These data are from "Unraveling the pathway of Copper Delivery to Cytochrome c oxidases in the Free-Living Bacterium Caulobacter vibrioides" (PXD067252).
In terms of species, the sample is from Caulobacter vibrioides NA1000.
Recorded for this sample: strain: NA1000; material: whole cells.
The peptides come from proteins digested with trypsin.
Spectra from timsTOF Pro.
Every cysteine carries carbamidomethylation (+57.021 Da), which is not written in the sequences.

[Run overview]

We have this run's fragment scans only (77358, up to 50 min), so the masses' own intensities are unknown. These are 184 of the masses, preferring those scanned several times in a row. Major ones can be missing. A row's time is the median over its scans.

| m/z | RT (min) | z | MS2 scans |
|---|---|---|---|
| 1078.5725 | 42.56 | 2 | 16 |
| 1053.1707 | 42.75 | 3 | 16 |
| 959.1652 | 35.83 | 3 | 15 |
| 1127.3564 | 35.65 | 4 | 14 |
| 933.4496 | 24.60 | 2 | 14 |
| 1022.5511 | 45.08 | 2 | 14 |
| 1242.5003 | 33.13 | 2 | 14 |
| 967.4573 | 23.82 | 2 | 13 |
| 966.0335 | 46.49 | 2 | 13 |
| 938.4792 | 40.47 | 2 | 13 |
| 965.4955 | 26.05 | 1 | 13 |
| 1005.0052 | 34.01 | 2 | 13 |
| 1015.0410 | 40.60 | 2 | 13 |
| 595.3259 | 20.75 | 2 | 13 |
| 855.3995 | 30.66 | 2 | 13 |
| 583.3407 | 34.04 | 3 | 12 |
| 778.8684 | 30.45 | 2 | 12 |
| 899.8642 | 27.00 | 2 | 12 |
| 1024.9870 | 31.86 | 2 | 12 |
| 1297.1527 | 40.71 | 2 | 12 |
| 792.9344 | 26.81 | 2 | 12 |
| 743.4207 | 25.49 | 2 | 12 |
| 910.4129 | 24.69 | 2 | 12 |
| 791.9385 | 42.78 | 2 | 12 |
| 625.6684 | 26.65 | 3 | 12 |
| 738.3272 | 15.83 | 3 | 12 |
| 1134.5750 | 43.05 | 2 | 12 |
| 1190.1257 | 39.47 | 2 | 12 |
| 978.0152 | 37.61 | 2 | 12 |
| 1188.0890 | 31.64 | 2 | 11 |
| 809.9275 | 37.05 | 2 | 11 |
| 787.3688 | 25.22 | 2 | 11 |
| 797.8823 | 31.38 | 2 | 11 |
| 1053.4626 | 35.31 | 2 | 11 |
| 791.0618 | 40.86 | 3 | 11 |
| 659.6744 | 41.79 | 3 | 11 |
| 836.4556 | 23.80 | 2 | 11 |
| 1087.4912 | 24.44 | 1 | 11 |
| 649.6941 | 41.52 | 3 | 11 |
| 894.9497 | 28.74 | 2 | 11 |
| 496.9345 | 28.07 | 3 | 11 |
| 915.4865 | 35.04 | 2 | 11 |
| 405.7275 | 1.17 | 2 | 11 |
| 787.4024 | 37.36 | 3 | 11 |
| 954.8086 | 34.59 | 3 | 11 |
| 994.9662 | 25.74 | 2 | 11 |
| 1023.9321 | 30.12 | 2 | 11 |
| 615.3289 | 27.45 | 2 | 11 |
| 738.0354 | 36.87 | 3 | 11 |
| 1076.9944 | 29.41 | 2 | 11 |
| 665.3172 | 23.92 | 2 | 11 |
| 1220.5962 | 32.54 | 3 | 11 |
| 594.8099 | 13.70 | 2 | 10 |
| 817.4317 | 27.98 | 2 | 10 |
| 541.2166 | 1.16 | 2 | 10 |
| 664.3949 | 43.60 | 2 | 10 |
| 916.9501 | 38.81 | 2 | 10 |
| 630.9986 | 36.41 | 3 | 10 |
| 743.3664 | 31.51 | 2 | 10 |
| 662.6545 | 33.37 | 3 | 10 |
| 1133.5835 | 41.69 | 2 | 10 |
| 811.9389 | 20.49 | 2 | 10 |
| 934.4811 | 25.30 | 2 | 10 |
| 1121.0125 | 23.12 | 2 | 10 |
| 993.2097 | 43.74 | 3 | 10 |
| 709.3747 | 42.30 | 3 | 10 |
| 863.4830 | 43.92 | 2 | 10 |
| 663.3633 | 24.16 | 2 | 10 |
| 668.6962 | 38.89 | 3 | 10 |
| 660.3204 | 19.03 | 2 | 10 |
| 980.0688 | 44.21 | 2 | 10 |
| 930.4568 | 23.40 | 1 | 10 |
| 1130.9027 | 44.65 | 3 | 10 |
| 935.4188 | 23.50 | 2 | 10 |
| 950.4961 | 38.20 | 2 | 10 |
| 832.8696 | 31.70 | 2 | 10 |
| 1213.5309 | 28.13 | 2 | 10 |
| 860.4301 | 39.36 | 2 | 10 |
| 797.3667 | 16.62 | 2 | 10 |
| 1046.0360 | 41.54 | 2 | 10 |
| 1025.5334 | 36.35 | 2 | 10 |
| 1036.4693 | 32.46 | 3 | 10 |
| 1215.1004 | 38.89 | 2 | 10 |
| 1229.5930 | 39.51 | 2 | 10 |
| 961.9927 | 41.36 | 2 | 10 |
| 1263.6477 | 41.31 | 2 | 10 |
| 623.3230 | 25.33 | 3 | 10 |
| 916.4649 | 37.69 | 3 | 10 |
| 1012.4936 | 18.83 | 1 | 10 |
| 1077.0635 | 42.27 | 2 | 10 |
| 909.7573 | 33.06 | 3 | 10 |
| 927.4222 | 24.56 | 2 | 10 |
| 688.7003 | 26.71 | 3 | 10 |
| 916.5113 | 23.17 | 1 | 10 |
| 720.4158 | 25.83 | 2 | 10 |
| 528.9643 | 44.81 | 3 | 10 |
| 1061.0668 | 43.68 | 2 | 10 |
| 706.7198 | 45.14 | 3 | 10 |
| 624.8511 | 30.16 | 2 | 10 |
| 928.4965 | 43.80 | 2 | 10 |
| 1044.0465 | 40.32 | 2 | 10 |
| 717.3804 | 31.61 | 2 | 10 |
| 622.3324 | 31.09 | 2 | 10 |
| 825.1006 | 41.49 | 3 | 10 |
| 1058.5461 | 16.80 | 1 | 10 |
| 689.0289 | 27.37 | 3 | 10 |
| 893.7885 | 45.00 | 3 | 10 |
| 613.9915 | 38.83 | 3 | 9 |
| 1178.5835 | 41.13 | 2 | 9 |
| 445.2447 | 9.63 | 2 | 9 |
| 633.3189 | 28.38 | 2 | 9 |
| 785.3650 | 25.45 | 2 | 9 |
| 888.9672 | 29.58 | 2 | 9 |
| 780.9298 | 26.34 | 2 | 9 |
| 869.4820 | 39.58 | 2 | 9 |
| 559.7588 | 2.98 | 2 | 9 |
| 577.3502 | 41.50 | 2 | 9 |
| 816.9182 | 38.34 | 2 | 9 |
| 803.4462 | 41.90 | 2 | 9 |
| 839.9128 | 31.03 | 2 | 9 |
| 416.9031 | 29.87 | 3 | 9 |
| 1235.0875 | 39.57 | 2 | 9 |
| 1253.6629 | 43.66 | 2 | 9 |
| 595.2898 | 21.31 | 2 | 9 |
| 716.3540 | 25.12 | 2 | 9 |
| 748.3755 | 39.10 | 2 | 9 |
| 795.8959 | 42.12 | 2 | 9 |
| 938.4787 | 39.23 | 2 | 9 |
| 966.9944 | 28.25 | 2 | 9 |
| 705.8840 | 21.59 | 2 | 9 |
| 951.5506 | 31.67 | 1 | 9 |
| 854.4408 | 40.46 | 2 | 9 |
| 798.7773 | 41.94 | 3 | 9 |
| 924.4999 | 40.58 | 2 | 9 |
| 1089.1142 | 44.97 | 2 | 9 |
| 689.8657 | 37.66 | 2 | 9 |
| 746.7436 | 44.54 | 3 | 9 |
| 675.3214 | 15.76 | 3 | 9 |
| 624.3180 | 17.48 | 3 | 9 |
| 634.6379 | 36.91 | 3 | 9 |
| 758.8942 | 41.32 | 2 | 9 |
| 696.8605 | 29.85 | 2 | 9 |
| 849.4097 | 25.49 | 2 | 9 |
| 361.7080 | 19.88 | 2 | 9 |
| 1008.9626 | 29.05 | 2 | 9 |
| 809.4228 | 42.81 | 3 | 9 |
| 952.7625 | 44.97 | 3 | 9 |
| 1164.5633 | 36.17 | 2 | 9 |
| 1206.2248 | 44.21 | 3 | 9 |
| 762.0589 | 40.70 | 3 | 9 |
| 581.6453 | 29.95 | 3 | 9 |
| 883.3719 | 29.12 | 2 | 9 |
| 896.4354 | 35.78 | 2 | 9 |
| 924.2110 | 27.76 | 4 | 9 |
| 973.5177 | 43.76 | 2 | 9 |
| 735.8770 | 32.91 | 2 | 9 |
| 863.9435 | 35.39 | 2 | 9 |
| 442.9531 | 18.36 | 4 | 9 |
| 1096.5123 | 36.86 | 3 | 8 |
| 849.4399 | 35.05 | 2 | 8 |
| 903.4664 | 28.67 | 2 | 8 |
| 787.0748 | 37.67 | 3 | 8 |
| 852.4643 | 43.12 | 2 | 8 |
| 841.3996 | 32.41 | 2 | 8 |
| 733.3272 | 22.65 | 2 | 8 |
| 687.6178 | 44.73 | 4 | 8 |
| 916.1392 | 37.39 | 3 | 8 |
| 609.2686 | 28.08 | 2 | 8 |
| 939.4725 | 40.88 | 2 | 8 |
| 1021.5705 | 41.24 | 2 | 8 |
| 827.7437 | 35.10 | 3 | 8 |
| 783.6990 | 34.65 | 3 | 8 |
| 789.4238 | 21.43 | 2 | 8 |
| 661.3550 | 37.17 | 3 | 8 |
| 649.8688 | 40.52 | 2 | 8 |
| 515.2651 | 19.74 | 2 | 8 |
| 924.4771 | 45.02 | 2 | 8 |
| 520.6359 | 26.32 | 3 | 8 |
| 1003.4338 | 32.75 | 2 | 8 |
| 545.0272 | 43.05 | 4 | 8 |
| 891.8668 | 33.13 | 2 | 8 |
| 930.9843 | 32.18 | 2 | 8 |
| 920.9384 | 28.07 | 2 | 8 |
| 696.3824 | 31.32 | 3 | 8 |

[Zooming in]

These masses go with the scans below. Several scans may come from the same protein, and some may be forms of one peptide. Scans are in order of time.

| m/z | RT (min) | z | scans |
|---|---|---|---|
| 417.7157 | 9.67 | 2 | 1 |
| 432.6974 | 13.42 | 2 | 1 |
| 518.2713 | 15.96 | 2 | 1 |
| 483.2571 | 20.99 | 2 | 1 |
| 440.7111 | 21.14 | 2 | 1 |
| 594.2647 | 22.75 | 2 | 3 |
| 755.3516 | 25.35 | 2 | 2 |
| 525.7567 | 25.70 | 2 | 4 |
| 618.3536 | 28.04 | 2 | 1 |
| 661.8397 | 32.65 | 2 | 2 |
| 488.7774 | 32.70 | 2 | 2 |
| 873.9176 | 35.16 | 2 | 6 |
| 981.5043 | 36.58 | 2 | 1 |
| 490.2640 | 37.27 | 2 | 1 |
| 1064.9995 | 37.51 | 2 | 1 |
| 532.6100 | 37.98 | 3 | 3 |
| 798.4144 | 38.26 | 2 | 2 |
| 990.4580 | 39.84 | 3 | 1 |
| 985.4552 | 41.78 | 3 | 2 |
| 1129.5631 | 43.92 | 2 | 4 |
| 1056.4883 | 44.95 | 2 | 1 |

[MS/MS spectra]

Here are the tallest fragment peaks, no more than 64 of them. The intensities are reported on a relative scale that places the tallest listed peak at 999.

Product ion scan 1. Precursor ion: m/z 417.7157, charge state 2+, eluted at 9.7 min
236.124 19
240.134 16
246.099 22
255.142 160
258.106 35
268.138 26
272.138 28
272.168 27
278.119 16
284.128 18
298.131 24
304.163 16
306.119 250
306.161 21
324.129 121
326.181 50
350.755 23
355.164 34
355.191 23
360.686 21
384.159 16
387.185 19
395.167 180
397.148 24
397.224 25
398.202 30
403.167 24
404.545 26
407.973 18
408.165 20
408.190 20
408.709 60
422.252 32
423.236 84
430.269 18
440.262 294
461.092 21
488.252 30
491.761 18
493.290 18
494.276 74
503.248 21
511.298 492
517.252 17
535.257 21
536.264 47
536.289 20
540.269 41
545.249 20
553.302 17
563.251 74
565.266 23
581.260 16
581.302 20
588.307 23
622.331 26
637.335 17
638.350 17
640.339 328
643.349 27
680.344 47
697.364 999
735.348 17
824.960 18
Explained peaks: no assignments
Rank 1: no confident match

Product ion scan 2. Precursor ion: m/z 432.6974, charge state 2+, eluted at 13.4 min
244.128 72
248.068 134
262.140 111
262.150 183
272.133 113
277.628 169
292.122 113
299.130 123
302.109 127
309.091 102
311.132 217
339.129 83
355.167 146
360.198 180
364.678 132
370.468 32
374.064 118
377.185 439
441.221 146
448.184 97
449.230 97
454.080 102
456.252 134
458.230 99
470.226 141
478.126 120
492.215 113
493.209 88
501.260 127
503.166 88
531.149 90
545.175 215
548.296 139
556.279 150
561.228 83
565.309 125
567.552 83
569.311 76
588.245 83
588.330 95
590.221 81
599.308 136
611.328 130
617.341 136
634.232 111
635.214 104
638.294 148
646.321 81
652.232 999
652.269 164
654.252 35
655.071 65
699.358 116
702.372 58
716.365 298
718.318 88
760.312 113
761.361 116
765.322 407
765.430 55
Explained peaks: y2 = 262.150; int. CDDS = 478.126; y4 = 492.215; y5-H2O = 634.232; y5-NH3 = 635.214; y5 = 652.232; y6 = 765.322
Rank 1: VLCDDSR (high, 99%)

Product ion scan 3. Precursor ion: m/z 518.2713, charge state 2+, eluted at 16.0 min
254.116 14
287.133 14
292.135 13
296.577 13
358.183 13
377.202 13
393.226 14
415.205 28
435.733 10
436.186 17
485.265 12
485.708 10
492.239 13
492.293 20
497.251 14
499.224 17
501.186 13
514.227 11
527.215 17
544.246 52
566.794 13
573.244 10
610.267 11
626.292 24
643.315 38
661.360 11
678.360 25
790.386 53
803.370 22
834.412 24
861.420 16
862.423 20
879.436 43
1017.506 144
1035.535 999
Explained peaks: b3 = 358.183; y3 = 393.226; b4 = 415.205; y4 = 492.293; b5-NH3 = 527.215; b5 = 544.246; b6-NH3 = 626.292; b6 = 643.315; y6 = 678.360; b7 = 790.386; b8 = 861.420; y8 = 879.436; precursor = 1035.535
Rank 1: RSNGEVFAR (high, 99%)

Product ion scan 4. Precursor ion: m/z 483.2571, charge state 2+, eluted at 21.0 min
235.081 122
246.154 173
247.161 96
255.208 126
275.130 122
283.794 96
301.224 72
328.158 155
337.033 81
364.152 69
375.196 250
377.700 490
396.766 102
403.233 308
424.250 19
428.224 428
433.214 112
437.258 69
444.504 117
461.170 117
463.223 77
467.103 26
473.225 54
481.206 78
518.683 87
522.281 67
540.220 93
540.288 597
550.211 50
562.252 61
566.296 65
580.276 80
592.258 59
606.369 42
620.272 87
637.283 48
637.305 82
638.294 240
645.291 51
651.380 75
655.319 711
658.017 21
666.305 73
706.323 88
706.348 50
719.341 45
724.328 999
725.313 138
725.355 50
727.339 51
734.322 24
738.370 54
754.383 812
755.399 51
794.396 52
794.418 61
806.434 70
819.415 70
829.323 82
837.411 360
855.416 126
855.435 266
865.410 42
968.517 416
Explained peaks: y2 = 246.154; a3 = 301.224; y3 = 375.196; int. LSFD = 463.223; y5-NH3 = 620.272; y5 = 637.305; y6-H2O = 706.323; y6 = 724.328; y7-H2O = 819.415; y7 = 837.411
Rank 1: KLSFDEAR (high, 99%)

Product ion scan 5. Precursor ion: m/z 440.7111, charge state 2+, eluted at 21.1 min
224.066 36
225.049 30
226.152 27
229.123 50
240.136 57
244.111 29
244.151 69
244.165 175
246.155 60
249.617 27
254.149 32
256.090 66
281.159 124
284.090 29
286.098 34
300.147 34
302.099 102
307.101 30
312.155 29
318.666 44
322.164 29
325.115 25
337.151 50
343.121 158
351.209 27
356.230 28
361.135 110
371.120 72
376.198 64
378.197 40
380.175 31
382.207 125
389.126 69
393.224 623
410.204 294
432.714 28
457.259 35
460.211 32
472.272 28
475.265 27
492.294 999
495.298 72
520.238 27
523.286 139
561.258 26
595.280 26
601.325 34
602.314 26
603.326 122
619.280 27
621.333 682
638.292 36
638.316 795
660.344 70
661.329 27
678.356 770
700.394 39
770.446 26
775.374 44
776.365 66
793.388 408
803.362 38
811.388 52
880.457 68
Against scan 3, this peptide measures about 155.12 Da lighter. The peaks in common include scan 3's y3, y4 and y6. Shifted by that mass: that scan's b5 to 389.126 (b4 here).
Explained peaks: y2 = 246.155; int. N[Deamidated]GE = 302.099; a4 = 361.135; b4-H2O = 371.120; y3-NH3 = 376.198; b4 = 389.126; y3 = 393.224; y4-NH3 = 475.265; y4 = 492.294; y5-H2O = 603.326; y5 = 621.333; y6-H2O = 660.344; y6-NH3 = 661.329; y6 = 678.356; y7-H2O = 775.374; y7-NH3 = 776.365; y7 = 793.388
Rank 1: SN[Deamidated]GEVFAR (high, 99%)

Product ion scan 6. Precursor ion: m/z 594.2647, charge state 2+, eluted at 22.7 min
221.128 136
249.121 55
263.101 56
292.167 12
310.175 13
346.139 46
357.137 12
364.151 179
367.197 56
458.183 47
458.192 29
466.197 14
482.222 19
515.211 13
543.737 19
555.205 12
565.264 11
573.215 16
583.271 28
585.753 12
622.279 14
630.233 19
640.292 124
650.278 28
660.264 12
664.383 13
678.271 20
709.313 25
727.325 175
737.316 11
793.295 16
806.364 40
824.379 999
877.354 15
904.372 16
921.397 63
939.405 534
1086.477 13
Explained peaks: a2 = 221.128; b2 = 249.121; int. FD = 263.101; y2-H2O = 292.167; y2 = 310.175; b3-H2O = 346.139; int. DPSG = 357.137; b3 = 364.151; y3 = 367.197; y4 = 482.222; int. PSGTDG = 515.211; y10^2 = 543.737; y5-H2O = 565.264; y5 = 583.271; precursor-NH3^2 = 585.753; y6-H2O = 622.279; y6 = 640.292; y7-H2O = 709.313; y7 = 727.325; y8-H2O = 806.364; y8 = 824.379; y9-H2O = 921.397; y9 = 939.405; y10 = 1086.477
Rank 1: TFDPSGTDGYK (high, 99%)

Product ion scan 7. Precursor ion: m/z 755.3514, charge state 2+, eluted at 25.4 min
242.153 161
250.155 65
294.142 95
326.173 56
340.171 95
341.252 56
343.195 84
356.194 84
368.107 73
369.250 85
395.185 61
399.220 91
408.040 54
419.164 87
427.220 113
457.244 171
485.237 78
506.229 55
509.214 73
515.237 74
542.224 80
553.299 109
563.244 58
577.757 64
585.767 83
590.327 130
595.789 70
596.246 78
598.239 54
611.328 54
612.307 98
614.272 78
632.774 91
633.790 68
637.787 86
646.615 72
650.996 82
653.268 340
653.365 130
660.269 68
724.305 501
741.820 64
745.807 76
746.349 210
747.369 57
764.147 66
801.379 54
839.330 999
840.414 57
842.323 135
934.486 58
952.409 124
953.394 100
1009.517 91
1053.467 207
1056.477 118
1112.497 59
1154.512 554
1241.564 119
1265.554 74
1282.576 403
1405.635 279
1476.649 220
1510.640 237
Explained peaks: b3 = 356.194; b4 = 457.244; y4 = 509.214; y11^2 = 577.757; y5 = 596.246; y6 = 653.268; b6-H2O = 653.365; y7 = 724.305; precursor-H2O^2 = 746.349; y8 = 839.330; b8-NH3 = 840.414; y9 = 952.409; y10 = 1053.467; y11 = 1154.512; y12-NH3 = 1265.554; y12 = 1282.576
Rank 1: NLQTTLDAGSCSSR (high, 99%)

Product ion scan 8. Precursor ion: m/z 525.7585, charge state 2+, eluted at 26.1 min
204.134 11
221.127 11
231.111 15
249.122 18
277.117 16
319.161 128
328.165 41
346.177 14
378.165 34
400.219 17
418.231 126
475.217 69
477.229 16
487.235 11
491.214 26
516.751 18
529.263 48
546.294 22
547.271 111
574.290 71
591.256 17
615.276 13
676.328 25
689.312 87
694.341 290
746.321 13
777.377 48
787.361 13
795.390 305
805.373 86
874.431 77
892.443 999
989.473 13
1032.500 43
Explained peaks: y2 = 204.134; int. TF-CO = 221.127; int. TF-H2O = 231.111; int. TF = 249.122; int. FE = 277.117; y3 = 319.161; int. PTF-H2O = 328.165; int. PTF = 346.177; int. TFE = 378.165; y4-H2O = 400.219; y4 = 418.231; int. PTFE = 475.217; int. FEVN[Deamidated] = 491.214; precursor-H2O^2 = 516.751; y5-H2O = 529.263; y5 = 547.271; int. PTFEV = 574.290; b6-H2O = 615.276; y6-H2O = 676.328; int. PTFEVN[Deamidated] = 689.312; y6 = 694.341; y7-H2O = 777.377; y7 = 795.390; y8-H2O = 874.431; y8 = 892.443
Rank 1: GTPTFEVN[Deamidated]GK (high, 99%)

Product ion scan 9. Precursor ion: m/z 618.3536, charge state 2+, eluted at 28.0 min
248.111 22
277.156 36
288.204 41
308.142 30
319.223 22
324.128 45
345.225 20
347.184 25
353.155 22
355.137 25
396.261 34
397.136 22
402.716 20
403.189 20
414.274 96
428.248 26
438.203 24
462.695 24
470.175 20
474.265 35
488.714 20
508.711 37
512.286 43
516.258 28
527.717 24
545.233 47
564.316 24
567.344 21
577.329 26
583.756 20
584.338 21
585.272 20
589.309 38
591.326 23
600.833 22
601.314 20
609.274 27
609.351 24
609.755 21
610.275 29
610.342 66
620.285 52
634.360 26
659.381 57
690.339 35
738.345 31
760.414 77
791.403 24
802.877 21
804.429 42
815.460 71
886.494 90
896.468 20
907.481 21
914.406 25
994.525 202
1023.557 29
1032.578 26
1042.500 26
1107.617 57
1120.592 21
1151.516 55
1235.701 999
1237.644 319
Explained peaks: y4-H2O = 396.261; b8-H2O^2 = 402.716; y4 = 414.274; b5 = 577.329; y6-H2O = 584.338; precursor-H2O^2 = 609.351; b6 = 634.360; y7 = 659.381; y8 = 760.414; b8-H2O = 804.429; y9 = 907.481; y10 = 994.525; b10 = 1032.578; y11 = 1107.617; precursor = 1235.701
Rank 1: KLSFTGSTPIGK (high, 99%)

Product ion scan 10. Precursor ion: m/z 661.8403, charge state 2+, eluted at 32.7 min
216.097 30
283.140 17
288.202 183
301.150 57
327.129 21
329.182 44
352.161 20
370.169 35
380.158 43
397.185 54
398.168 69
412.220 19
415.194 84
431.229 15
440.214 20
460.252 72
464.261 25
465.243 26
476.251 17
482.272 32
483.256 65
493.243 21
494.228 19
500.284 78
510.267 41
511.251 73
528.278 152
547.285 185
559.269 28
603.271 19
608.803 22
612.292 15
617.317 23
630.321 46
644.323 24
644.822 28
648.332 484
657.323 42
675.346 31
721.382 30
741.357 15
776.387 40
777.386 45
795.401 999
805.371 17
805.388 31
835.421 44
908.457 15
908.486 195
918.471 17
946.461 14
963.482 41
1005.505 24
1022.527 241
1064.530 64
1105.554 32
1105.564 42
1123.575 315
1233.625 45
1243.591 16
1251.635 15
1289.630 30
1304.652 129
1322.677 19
Explained peaks: int. TN = 216.097; b3-H2O = 283.140; y2 = 288.202; b3 = 301.150; int. TNI = 329.182; b4-H2O = 397.185; b4-NH3 = 398.168; b4 = 415.194; y4 = 460.252; int. TNIF = 476.251; a5 = 500.284; b5-H2O = 510.267; b5-NH3 = 511.251; b5 = 528.278; y5 = 547.285; y11-H2O^2 = 617.317; y6-H2O = 630.321; y6 = 648.332; b6 = 675.346; b7 = 776.387; y7-H2O = 777.386; y7 = 795.401; y8 = 908.486; y9-NH3 = 1005.505; y9 = 1022.527; y10-H2O = 1105.564; y10 = 1123.575; y11-H2O = 1233.625; y11 = 1251.635; precursor = 1322.677
Rank 1: AQTNIFTSGDIR (high, 99%)

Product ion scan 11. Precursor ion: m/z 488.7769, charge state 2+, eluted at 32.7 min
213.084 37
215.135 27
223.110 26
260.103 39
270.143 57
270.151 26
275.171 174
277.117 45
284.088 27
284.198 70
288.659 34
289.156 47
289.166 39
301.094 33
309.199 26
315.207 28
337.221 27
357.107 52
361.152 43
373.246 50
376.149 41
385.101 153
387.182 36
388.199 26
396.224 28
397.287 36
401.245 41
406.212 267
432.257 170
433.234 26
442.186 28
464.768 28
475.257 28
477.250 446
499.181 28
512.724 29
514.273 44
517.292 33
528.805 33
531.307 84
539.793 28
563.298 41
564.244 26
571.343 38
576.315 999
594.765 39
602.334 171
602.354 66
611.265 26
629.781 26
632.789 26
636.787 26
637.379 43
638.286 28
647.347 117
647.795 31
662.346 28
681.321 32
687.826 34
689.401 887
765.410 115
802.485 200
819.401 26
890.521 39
Explained peaks: b3-H2O = 270.143; y3 = 275.171; int. IVA = 284.198; y6^2 = 288.659; a4 = 373.246; y4-H2O = 388.199; b4 = 401.245; y4 = 406.212; y5 = 477.250; b6 = 571.343; y6 = 576.315; y7 = 689.401; y8 = 802.485
Rank 1: SSLIVAMGAK (high, 99%)

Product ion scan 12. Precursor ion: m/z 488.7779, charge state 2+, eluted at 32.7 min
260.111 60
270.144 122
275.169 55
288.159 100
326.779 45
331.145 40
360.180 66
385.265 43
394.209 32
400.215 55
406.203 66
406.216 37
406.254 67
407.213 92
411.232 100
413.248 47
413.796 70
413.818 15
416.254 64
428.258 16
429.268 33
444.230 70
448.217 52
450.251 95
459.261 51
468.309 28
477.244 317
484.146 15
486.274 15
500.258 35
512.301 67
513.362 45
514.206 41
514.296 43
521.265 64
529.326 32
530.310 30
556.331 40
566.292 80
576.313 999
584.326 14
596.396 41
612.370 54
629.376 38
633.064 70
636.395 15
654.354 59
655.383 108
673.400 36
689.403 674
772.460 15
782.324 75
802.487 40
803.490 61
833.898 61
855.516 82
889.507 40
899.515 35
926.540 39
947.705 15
The same precursor as scan 11 and at about the same time. Recurring here: that scan's y3, y4, y5, y6, y7 and y8.
Explained peaks: b3-H2O = 270.144; y3 = 275.169; b3 = 288.159; int. AMGA = 331.145; y4 = 406.216; y5 = 477.244; y6 = 576.313; y7 = 689.403; y8 = 802.487; y9 = 889.507
Rank 1: SSLIVAMGAK (high, 99%)

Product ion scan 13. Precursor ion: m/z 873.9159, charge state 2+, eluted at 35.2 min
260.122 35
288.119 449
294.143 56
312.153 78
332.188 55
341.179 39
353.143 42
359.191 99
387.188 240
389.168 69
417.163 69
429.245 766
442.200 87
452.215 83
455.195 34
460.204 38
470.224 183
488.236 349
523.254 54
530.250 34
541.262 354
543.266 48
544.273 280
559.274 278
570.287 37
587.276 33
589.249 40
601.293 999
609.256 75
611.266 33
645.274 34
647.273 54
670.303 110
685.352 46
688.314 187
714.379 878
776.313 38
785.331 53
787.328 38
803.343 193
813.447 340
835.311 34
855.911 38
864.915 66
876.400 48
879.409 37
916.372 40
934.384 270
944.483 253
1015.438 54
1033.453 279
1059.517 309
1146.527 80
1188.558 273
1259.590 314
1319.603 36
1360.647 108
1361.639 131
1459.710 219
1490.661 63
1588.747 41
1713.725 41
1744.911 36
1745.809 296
Explained peaks: a3 = 260.122; b3 = 288.119; a4 = 359.191; b4 = 387.188; int. TAED = 417.163; y4 = 429.245; b5-H2O = 470.224; b5 = 488.236; b6-H2O = 541.262; y5 = 544.273; b6 = 559.274; y6 = 601.293; b7-H2O = 670.303; b7 = 688.314; y7 = 714.379; b8-H2O = 785.331; b8 = 803.343; y8 = 813.447; precursor-H2O^2 = 864.915; b9-H2O = 916.372; b9 = 934.384; y9 = 944.483; b10-H2O = 1015.438; b10 = 1033.453; y10 = 1059.517; b11 = 1146.527; y11 = 1188.558; y12 = 1259.590; y13 = 1360.647; y14 = 1459.710; y15 = 1588.747
Rank 1: SAEVTAEDMVLGDPNAK (high, 99%)

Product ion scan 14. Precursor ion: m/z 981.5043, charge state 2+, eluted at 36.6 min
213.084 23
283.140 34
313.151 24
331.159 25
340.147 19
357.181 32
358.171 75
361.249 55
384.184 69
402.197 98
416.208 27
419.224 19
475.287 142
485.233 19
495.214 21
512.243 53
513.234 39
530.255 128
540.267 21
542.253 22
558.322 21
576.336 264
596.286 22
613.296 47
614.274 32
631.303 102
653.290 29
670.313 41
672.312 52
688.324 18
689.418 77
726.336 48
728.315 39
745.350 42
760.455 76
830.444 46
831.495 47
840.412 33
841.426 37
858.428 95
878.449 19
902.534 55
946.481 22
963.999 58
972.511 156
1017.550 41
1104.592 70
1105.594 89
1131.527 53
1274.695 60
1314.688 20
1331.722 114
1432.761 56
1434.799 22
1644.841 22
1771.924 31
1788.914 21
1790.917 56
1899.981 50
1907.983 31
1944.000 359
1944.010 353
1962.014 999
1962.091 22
Explained peaks: b5-H2O = 512.243; b5 = 530.255; b6-H2O = 613.296; b6 = 631.303; a8 = 830.444; b8-H2O = 840.412; b8-NH3 = 841.426; b8 = 858.428; precursor-H2O^2 = 972.511; y10 = 1104.592; y10 13C = 1105.594; y12-NH3 = 1314.688; y12 = 1331.722; y13 = 1432.761; precursor = 1962.014
Rank 1: DAETLTRALAEM[Oxidation]DLGALR (low, 55%)

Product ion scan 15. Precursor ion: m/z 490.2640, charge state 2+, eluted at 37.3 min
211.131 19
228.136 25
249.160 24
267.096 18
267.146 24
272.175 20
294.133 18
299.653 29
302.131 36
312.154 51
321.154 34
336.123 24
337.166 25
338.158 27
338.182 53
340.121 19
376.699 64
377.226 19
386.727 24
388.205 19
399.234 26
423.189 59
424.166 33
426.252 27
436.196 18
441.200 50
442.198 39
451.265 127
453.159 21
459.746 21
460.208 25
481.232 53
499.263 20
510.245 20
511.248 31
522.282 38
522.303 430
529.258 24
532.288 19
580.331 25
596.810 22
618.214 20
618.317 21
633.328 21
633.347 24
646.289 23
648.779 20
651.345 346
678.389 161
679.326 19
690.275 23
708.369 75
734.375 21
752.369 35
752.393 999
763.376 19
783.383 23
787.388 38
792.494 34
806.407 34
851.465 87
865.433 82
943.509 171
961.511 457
Explained peaks: b2 = 228.136; b3-NH3 = 312.154; y2-NH3 = 321.154; y2 = 338.182; y6^2 = 376.699; b4-NH3 = 441.200; y3 = 451.265; b5-H2O = 511.248; y4 = 522.303; b5 = 529.258; y5-H2O = 633.328; y5 = 651.345; y6-H2O = 734.375; y6 = 752.393; y7 = 851.465
Rank 1: QVTEALYR (high, 99%)

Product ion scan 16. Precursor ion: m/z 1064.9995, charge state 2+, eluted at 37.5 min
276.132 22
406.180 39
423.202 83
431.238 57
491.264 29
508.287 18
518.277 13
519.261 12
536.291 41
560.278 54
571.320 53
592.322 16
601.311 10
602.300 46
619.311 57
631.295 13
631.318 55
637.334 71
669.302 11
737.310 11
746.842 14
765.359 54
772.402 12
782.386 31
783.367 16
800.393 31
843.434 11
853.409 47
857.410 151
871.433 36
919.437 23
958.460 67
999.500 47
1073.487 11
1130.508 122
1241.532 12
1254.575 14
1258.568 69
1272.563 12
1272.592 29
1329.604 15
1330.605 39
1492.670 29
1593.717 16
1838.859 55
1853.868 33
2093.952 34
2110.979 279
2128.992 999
Explained peaks: b2 = 276.132; b3-NH3 = 406.180; b3 = 423.202; y3 = 431.238; b4-H2O = 518.277; b4-NH3 = 519.261; b4 = 536.291; y4 = 560.278; y5 = 631.318; b5 = 637.334; y13^2 = 746.842; a6 = 772.402; b6-H2O = 782.386; b6-NH3 = 783.367; b6 = 800.393; y7 = 857.410; b7 = 871.433; y8 = 958.460; b8 = 999.500; y9 = 1073.487; y10 = 1130.508; y11-NH3 = 1241.532; b11-H2O = 1254.575; y11 = 1258.568; b11 = 1272.592; y12 = 1329.604; y13 = 1492.670; y14 = 1593.717; y16 = 1853.868; precursor = 2128.992
Rank 1: QFFLTYAQGDTPEAEQQR (high, 99%)

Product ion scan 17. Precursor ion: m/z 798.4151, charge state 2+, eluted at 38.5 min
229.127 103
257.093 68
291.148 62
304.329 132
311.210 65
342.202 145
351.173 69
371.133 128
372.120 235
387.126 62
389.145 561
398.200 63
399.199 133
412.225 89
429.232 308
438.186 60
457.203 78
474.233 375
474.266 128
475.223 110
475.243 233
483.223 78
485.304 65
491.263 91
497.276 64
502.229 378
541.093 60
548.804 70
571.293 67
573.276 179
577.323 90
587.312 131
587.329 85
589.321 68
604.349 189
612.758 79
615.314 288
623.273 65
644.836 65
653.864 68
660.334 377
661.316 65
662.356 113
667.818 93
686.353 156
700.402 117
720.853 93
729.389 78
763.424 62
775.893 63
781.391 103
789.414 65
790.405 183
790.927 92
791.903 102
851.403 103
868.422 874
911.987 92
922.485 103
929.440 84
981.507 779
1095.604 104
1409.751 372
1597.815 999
Explained peaks: y2-NH3 = 229.127; int. DLI = 342.202; b3-H2O = 371.133; b3 = 389.145; y7^2 = 399.199; int. SDLI = 429.232; a4 = 474.233; y4 = 474.266; y9^2 = 491.263; b4 = 502.229; y5-H2O = 571.293; y11^2 = 604.349; b5 = 615.314; y6 = 660.334; precursor-H2O^2 = 789.414; y8-NH3 = 851.403; y8 = 868.422; y9 = 981.507; y13 = 1409.751
Rank 1: WSDLILAHADDLAR (high, 99%)

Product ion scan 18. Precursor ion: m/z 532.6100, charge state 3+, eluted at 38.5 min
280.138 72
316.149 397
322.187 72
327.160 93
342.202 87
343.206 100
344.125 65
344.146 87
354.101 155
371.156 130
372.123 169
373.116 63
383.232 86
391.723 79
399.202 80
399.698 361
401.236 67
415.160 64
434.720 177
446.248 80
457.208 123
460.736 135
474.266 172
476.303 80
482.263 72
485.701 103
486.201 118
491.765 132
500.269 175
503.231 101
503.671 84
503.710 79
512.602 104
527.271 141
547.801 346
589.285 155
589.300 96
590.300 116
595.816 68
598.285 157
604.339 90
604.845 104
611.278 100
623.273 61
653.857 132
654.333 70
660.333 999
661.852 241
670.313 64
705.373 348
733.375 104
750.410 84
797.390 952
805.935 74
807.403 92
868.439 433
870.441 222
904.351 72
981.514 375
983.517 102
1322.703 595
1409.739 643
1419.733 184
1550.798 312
The same neutral mass as scan 17, in a different charge state and at about the same time. Recurring here: scan 17's y4, y6, y7^2, y8, y9, y11^2 and y13.
Explained peaks: int. SDL = 316.149; int. LAH = 322.187; int. DLI = 342.202; int. DDL = 344.146; y7^2 = 399.202; y8^2 = 434.720; y4 = 474.266; y9-H2O^2 = 482.263; y10^2 = 547.801; y5 = 589.300; y11^2 = 604.339; y11^2 13C = 604.845; y6 = 660.333; y12^2 = 661.852; y13^2 = 705.373; y7 = 797.390; y8 = 868.439; y9 = 981.514; y12 = 1322.703; y13 = 1409.739
Rank 1: WSDLILAHADDLAR (high, 99%)

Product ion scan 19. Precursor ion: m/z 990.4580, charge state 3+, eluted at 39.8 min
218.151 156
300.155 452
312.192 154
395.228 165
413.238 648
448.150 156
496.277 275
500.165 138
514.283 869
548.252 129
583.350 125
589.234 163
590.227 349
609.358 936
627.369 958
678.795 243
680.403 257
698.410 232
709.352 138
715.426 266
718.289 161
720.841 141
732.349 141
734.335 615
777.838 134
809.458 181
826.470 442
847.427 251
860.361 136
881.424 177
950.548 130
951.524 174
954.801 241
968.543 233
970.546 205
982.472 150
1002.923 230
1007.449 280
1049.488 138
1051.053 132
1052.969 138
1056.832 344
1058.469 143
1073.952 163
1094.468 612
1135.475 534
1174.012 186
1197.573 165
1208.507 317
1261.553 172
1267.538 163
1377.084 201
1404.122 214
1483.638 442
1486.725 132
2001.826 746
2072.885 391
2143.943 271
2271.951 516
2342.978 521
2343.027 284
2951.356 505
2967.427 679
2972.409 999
Explained peaks: y2 = 218.151; b3 = 300.155; b4-H2O = 395.228; b4 = 413.238; int. GM[Oxidation]NE = 448.150; b5-H2O = 496.277; b5 = 514.283; b6-H2O = 609.358; b6 = 627.369; b7-H2O = 680.403; b7 = 698.410; y7 = 734.335; y14^2 = 777.838; b8 = 826.470; y8 = 847.427; b10-H2O = 950.548; b10-NH3 = 951.524; b10 = 968.543; y9 = 1007.449; y10 = 1094.468; y11 = 1208.507; y13 = 1483.638; b15 = 1486.725; y18 = 2001.826; y19 = 2072.885; y20 = 2143.943; y21 = 2271.951; y22 = 2342.978
Rank 1: GELLTIAQAAGM[Oxidation]NEAQFNSCLSDENAAK (high, 99%)

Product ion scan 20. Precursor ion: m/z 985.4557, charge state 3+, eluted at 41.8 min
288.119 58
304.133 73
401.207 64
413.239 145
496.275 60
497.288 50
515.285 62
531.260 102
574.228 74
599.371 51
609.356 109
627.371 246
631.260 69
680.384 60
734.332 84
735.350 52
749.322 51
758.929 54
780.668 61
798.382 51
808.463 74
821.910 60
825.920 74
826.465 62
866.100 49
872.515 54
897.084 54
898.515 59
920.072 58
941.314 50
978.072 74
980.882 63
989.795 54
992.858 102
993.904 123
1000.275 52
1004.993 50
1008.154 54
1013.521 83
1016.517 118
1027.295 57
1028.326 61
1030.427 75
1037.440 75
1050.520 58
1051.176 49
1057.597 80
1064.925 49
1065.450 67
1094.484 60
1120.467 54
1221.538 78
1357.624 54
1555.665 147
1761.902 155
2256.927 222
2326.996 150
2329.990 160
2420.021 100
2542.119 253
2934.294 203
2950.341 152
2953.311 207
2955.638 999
Explained peaks: b4 = 413.239; b5-H2O = 496.275; a6 = 599.371; b6-H2O = 609.356; b6 = 627.371; y7 = 734.332; b8-H2O = 808.463; b8 = 826.465; y18^2 = 993.904; y10 = 1094.484; y21-NH3^2 = 1120.467; y14 = 1555.665; y21 = 2256.927; y24 = 2542.119
Rank 1: GELLTIAQAAGMNEAQFN[Deamidated]SCLSDENAAK (low, 45%) or GELLTIAQAAGMNEAQ[Deamidated]FNSCLSDENAAK (very low, 35%)

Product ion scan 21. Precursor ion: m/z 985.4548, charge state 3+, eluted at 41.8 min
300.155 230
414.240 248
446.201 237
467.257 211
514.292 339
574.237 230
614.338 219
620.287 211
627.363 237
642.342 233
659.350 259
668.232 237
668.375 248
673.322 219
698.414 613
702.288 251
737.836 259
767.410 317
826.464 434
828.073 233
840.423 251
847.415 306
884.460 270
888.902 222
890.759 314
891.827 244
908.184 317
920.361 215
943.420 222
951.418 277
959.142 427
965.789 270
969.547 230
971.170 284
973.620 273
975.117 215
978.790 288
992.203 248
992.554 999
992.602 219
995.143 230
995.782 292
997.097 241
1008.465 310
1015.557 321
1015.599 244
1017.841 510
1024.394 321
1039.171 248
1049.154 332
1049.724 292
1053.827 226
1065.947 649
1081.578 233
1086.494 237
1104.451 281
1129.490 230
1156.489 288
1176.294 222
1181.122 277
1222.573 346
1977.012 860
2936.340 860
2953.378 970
Explained peaks: b3 = 300.155; b5 = 514.292; b6 = 627.363; b7 = 698.414; b8 = 826.464; y8 = 847.415
Rank 1: GELLTIAQAAGMNEAQFN[Deamidated]SCLSDENAAK (very low, 10%) or GELLTIAQAAGMN[Deamidated]EAQFNSCLSDENAAK (very low, 10%) or GELLTIAQAAGMNEAQ[Deamidated]FNSCLSDENAAK (very low, 10%)

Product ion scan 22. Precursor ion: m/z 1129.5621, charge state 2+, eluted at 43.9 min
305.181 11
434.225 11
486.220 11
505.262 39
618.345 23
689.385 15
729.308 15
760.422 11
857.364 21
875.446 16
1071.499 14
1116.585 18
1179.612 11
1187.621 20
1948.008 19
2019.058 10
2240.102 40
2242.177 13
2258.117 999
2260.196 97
Explained peaks: y3 = 305.181; y4 = 434.225; b5 = 486.220; y5 = 505.262; y6 = 618.345; y7 = 689.385; b8 = 729.308; y8 = 760.422; b9 = 857.364; y9 = 875.446; b11 = 1071.499; y11 = 1116.585; y12 = 1187.621; precursor = 2258.117
Rank 1: LGGEEGGEQTLAQLDAAIAEASK (high, 99%)

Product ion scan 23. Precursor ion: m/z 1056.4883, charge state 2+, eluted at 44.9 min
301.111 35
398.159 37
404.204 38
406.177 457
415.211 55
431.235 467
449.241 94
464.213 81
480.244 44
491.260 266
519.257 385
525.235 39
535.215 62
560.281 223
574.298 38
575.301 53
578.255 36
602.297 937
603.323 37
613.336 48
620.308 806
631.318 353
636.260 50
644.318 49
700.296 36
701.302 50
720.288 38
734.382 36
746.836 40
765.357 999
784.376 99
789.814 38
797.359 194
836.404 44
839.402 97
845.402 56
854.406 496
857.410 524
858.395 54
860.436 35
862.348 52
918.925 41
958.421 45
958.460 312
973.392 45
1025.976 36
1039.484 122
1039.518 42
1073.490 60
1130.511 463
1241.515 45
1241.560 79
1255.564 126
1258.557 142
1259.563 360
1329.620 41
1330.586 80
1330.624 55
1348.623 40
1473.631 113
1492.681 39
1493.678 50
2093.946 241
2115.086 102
Against scan 16, the neutral mass is about 17.02 Da lighter. The peaks in common include scan 16's y7, y8, y9, y10, y11, y12, y13 and y13^2. Shifted by that mass: that scan's b3 to 406.177, b4 to 519.257, b5 to 620.308, b7 to 854.406, b11 to 1255.564.
Explained peaks: b3 = 406.177; y3 = 431.235; int. LTYA = 449.241; int. TYAQ = 464.213; b4 = 519.257; y4 = 560.281; b5-H2O = 602.297; b5 = 620.308; y5 = 631.318; y13^2 = 746.836; b6-H2O = 765.357; y14^2 = 797.359; b7-H2O = 836.404; y7-H2O = 839.402; y15-NH3^2 = 845.402; b7 = 854.406; y7 = 857.410; y16-NH3^2 = 918.925; y8 = 958.460; b9 = 1039.484; y9 = 1073.490; y10 = 1130.511; y11-NH3 = 1241.560; b11 = 1255.564; y11 = 1258.557; y12 = 1329.620; y12 13C = 1330.624; y13 = 1492.681; y13 13C = 1493.678
Rank 1: [Gln->pyro-Glu]-QFFLTYAQGDTPEAEQQR (high, 99%)

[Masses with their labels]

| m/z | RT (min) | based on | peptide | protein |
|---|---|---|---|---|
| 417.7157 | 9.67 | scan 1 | unlabelled | - |
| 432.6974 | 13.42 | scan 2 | VLCDDSR | Succinic semialdehyde dehydrogenase (A0A0H3CEE2) |
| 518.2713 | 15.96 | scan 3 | RSNGEVFAR | Phosphonates-binding protein (A0A0H3C4D8) |
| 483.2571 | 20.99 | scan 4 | KLSFDEAR | N-formylglutamate deformylase (A0A0H3C4L3) |
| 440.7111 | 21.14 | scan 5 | SN[Deamidated]GEVFAR | Phosphonates-binding protein (A0A0H3C4D8) |
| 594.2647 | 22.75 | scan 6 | TFDPSGTDGYK | Phosphonates-binding protein (A0A0H3C4D8) |
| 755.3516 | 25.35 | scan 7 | NLQTTLDAGSCSSR | TonB-dependent receptor (A0A0H3CDQ6) |
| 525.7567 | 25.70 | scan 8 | GTPTFEVN[Deamidated]GK | Thiol:disulfide interchange protein dsbA (A0A0H3C562) |
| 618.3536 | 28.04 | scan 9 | KLSFTGSTPIGK | Succinic semialdehyde dehydrogenase (A0A0H3CEE2) |
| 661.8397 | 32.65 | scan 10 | AQTNIFTSGDIR | Thiol:disulfide interchange protein dsbA (A0A0H3C562) |
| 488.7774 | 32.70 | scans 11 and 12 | SSLIVAMGAK | Phosphonates-binding protein (A0A0H3C4D8) |
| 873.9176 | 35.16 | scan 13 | SAEVTAEDMVLGDPNAK | Thiol:disulfide interchange protein dsbA (A0A0H3C562) |
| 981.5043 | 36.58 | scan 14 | DAETLTRALAEM[Oxidation]DLGALR (uncertain) | a variant or close relative of N-formylglutamate deformylase (A0A0H3C4L3), if the peptide is right |
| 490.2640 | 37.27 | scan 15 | QVTEALYR | Thiol:disulfide interchange protein dsbA (A0A0H3C562) |
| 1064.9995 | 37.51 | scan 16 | QFFLTYAQGDTPEAEQQR | Phosphonates-binding protein (A0A0H3C4D8) |
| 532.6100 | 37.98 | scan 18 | WSDLILAHADDLAR | Succinic semialdehyde dehydrogenase (A0A0H3CEE2) |
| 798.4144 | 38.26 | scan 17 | WSDLILAHADDLAR | Succinic semialdehyde dehydrogenase (A0A0H3CEE2) |
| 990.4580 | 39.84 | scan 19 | GELLTIAQAAGM[Oxidation]NEAQFNSCLSDENAAK | Thiol:disulfide interchange protein dsbA (A0A0H3C562) |
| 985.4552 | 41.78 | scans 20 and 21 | GELLTIAQAAGMNEAQFN[Deamidated]SCLSDENAAK (site uncertain) | Thiol:disulfide interchange protein dsbA (A0A0H3C562) |
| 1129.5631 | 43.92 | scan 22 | LGGEEGGEQTLAQLDAAIAEASK | Thiol:disulfide interchange protein dsbA (A0A0H3C562) |
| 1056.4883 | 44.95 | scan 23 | [Gln->pyro-Glu]-QFFLTYAQGDTPEAEQQR | Phosphonates-binding protein (A0A0H3C4D8) |

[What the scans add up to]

- Scans 2, 9, 17 and 18: 3 peptides of Succinic semialdehyde dehydrogenase (CCNA_03242, A0A0H3CEE2). These scans cover residues 78-91, 219-225 and 228-239 of its 485 residues.
- Scans 3, 5, 6, 11, 12, 16 and 23: 5 peptides of Phosphonates-binding protein (CCNA_00367, A0A0H3C4D8). These scans cover residues 76-85, 103-122 and 252-269 of its 341 residues.
- Scans 8, 10, 13, 15, 19, 20 and 22: 6 peptides of Thiol:disulfide interchange protein dsbA (CCNA_00379, A0A0H3C562). These scans cover residues 25-41, 108-155, 171-180 and 182-204 of its 204 residues. Scan 21 may belong here too.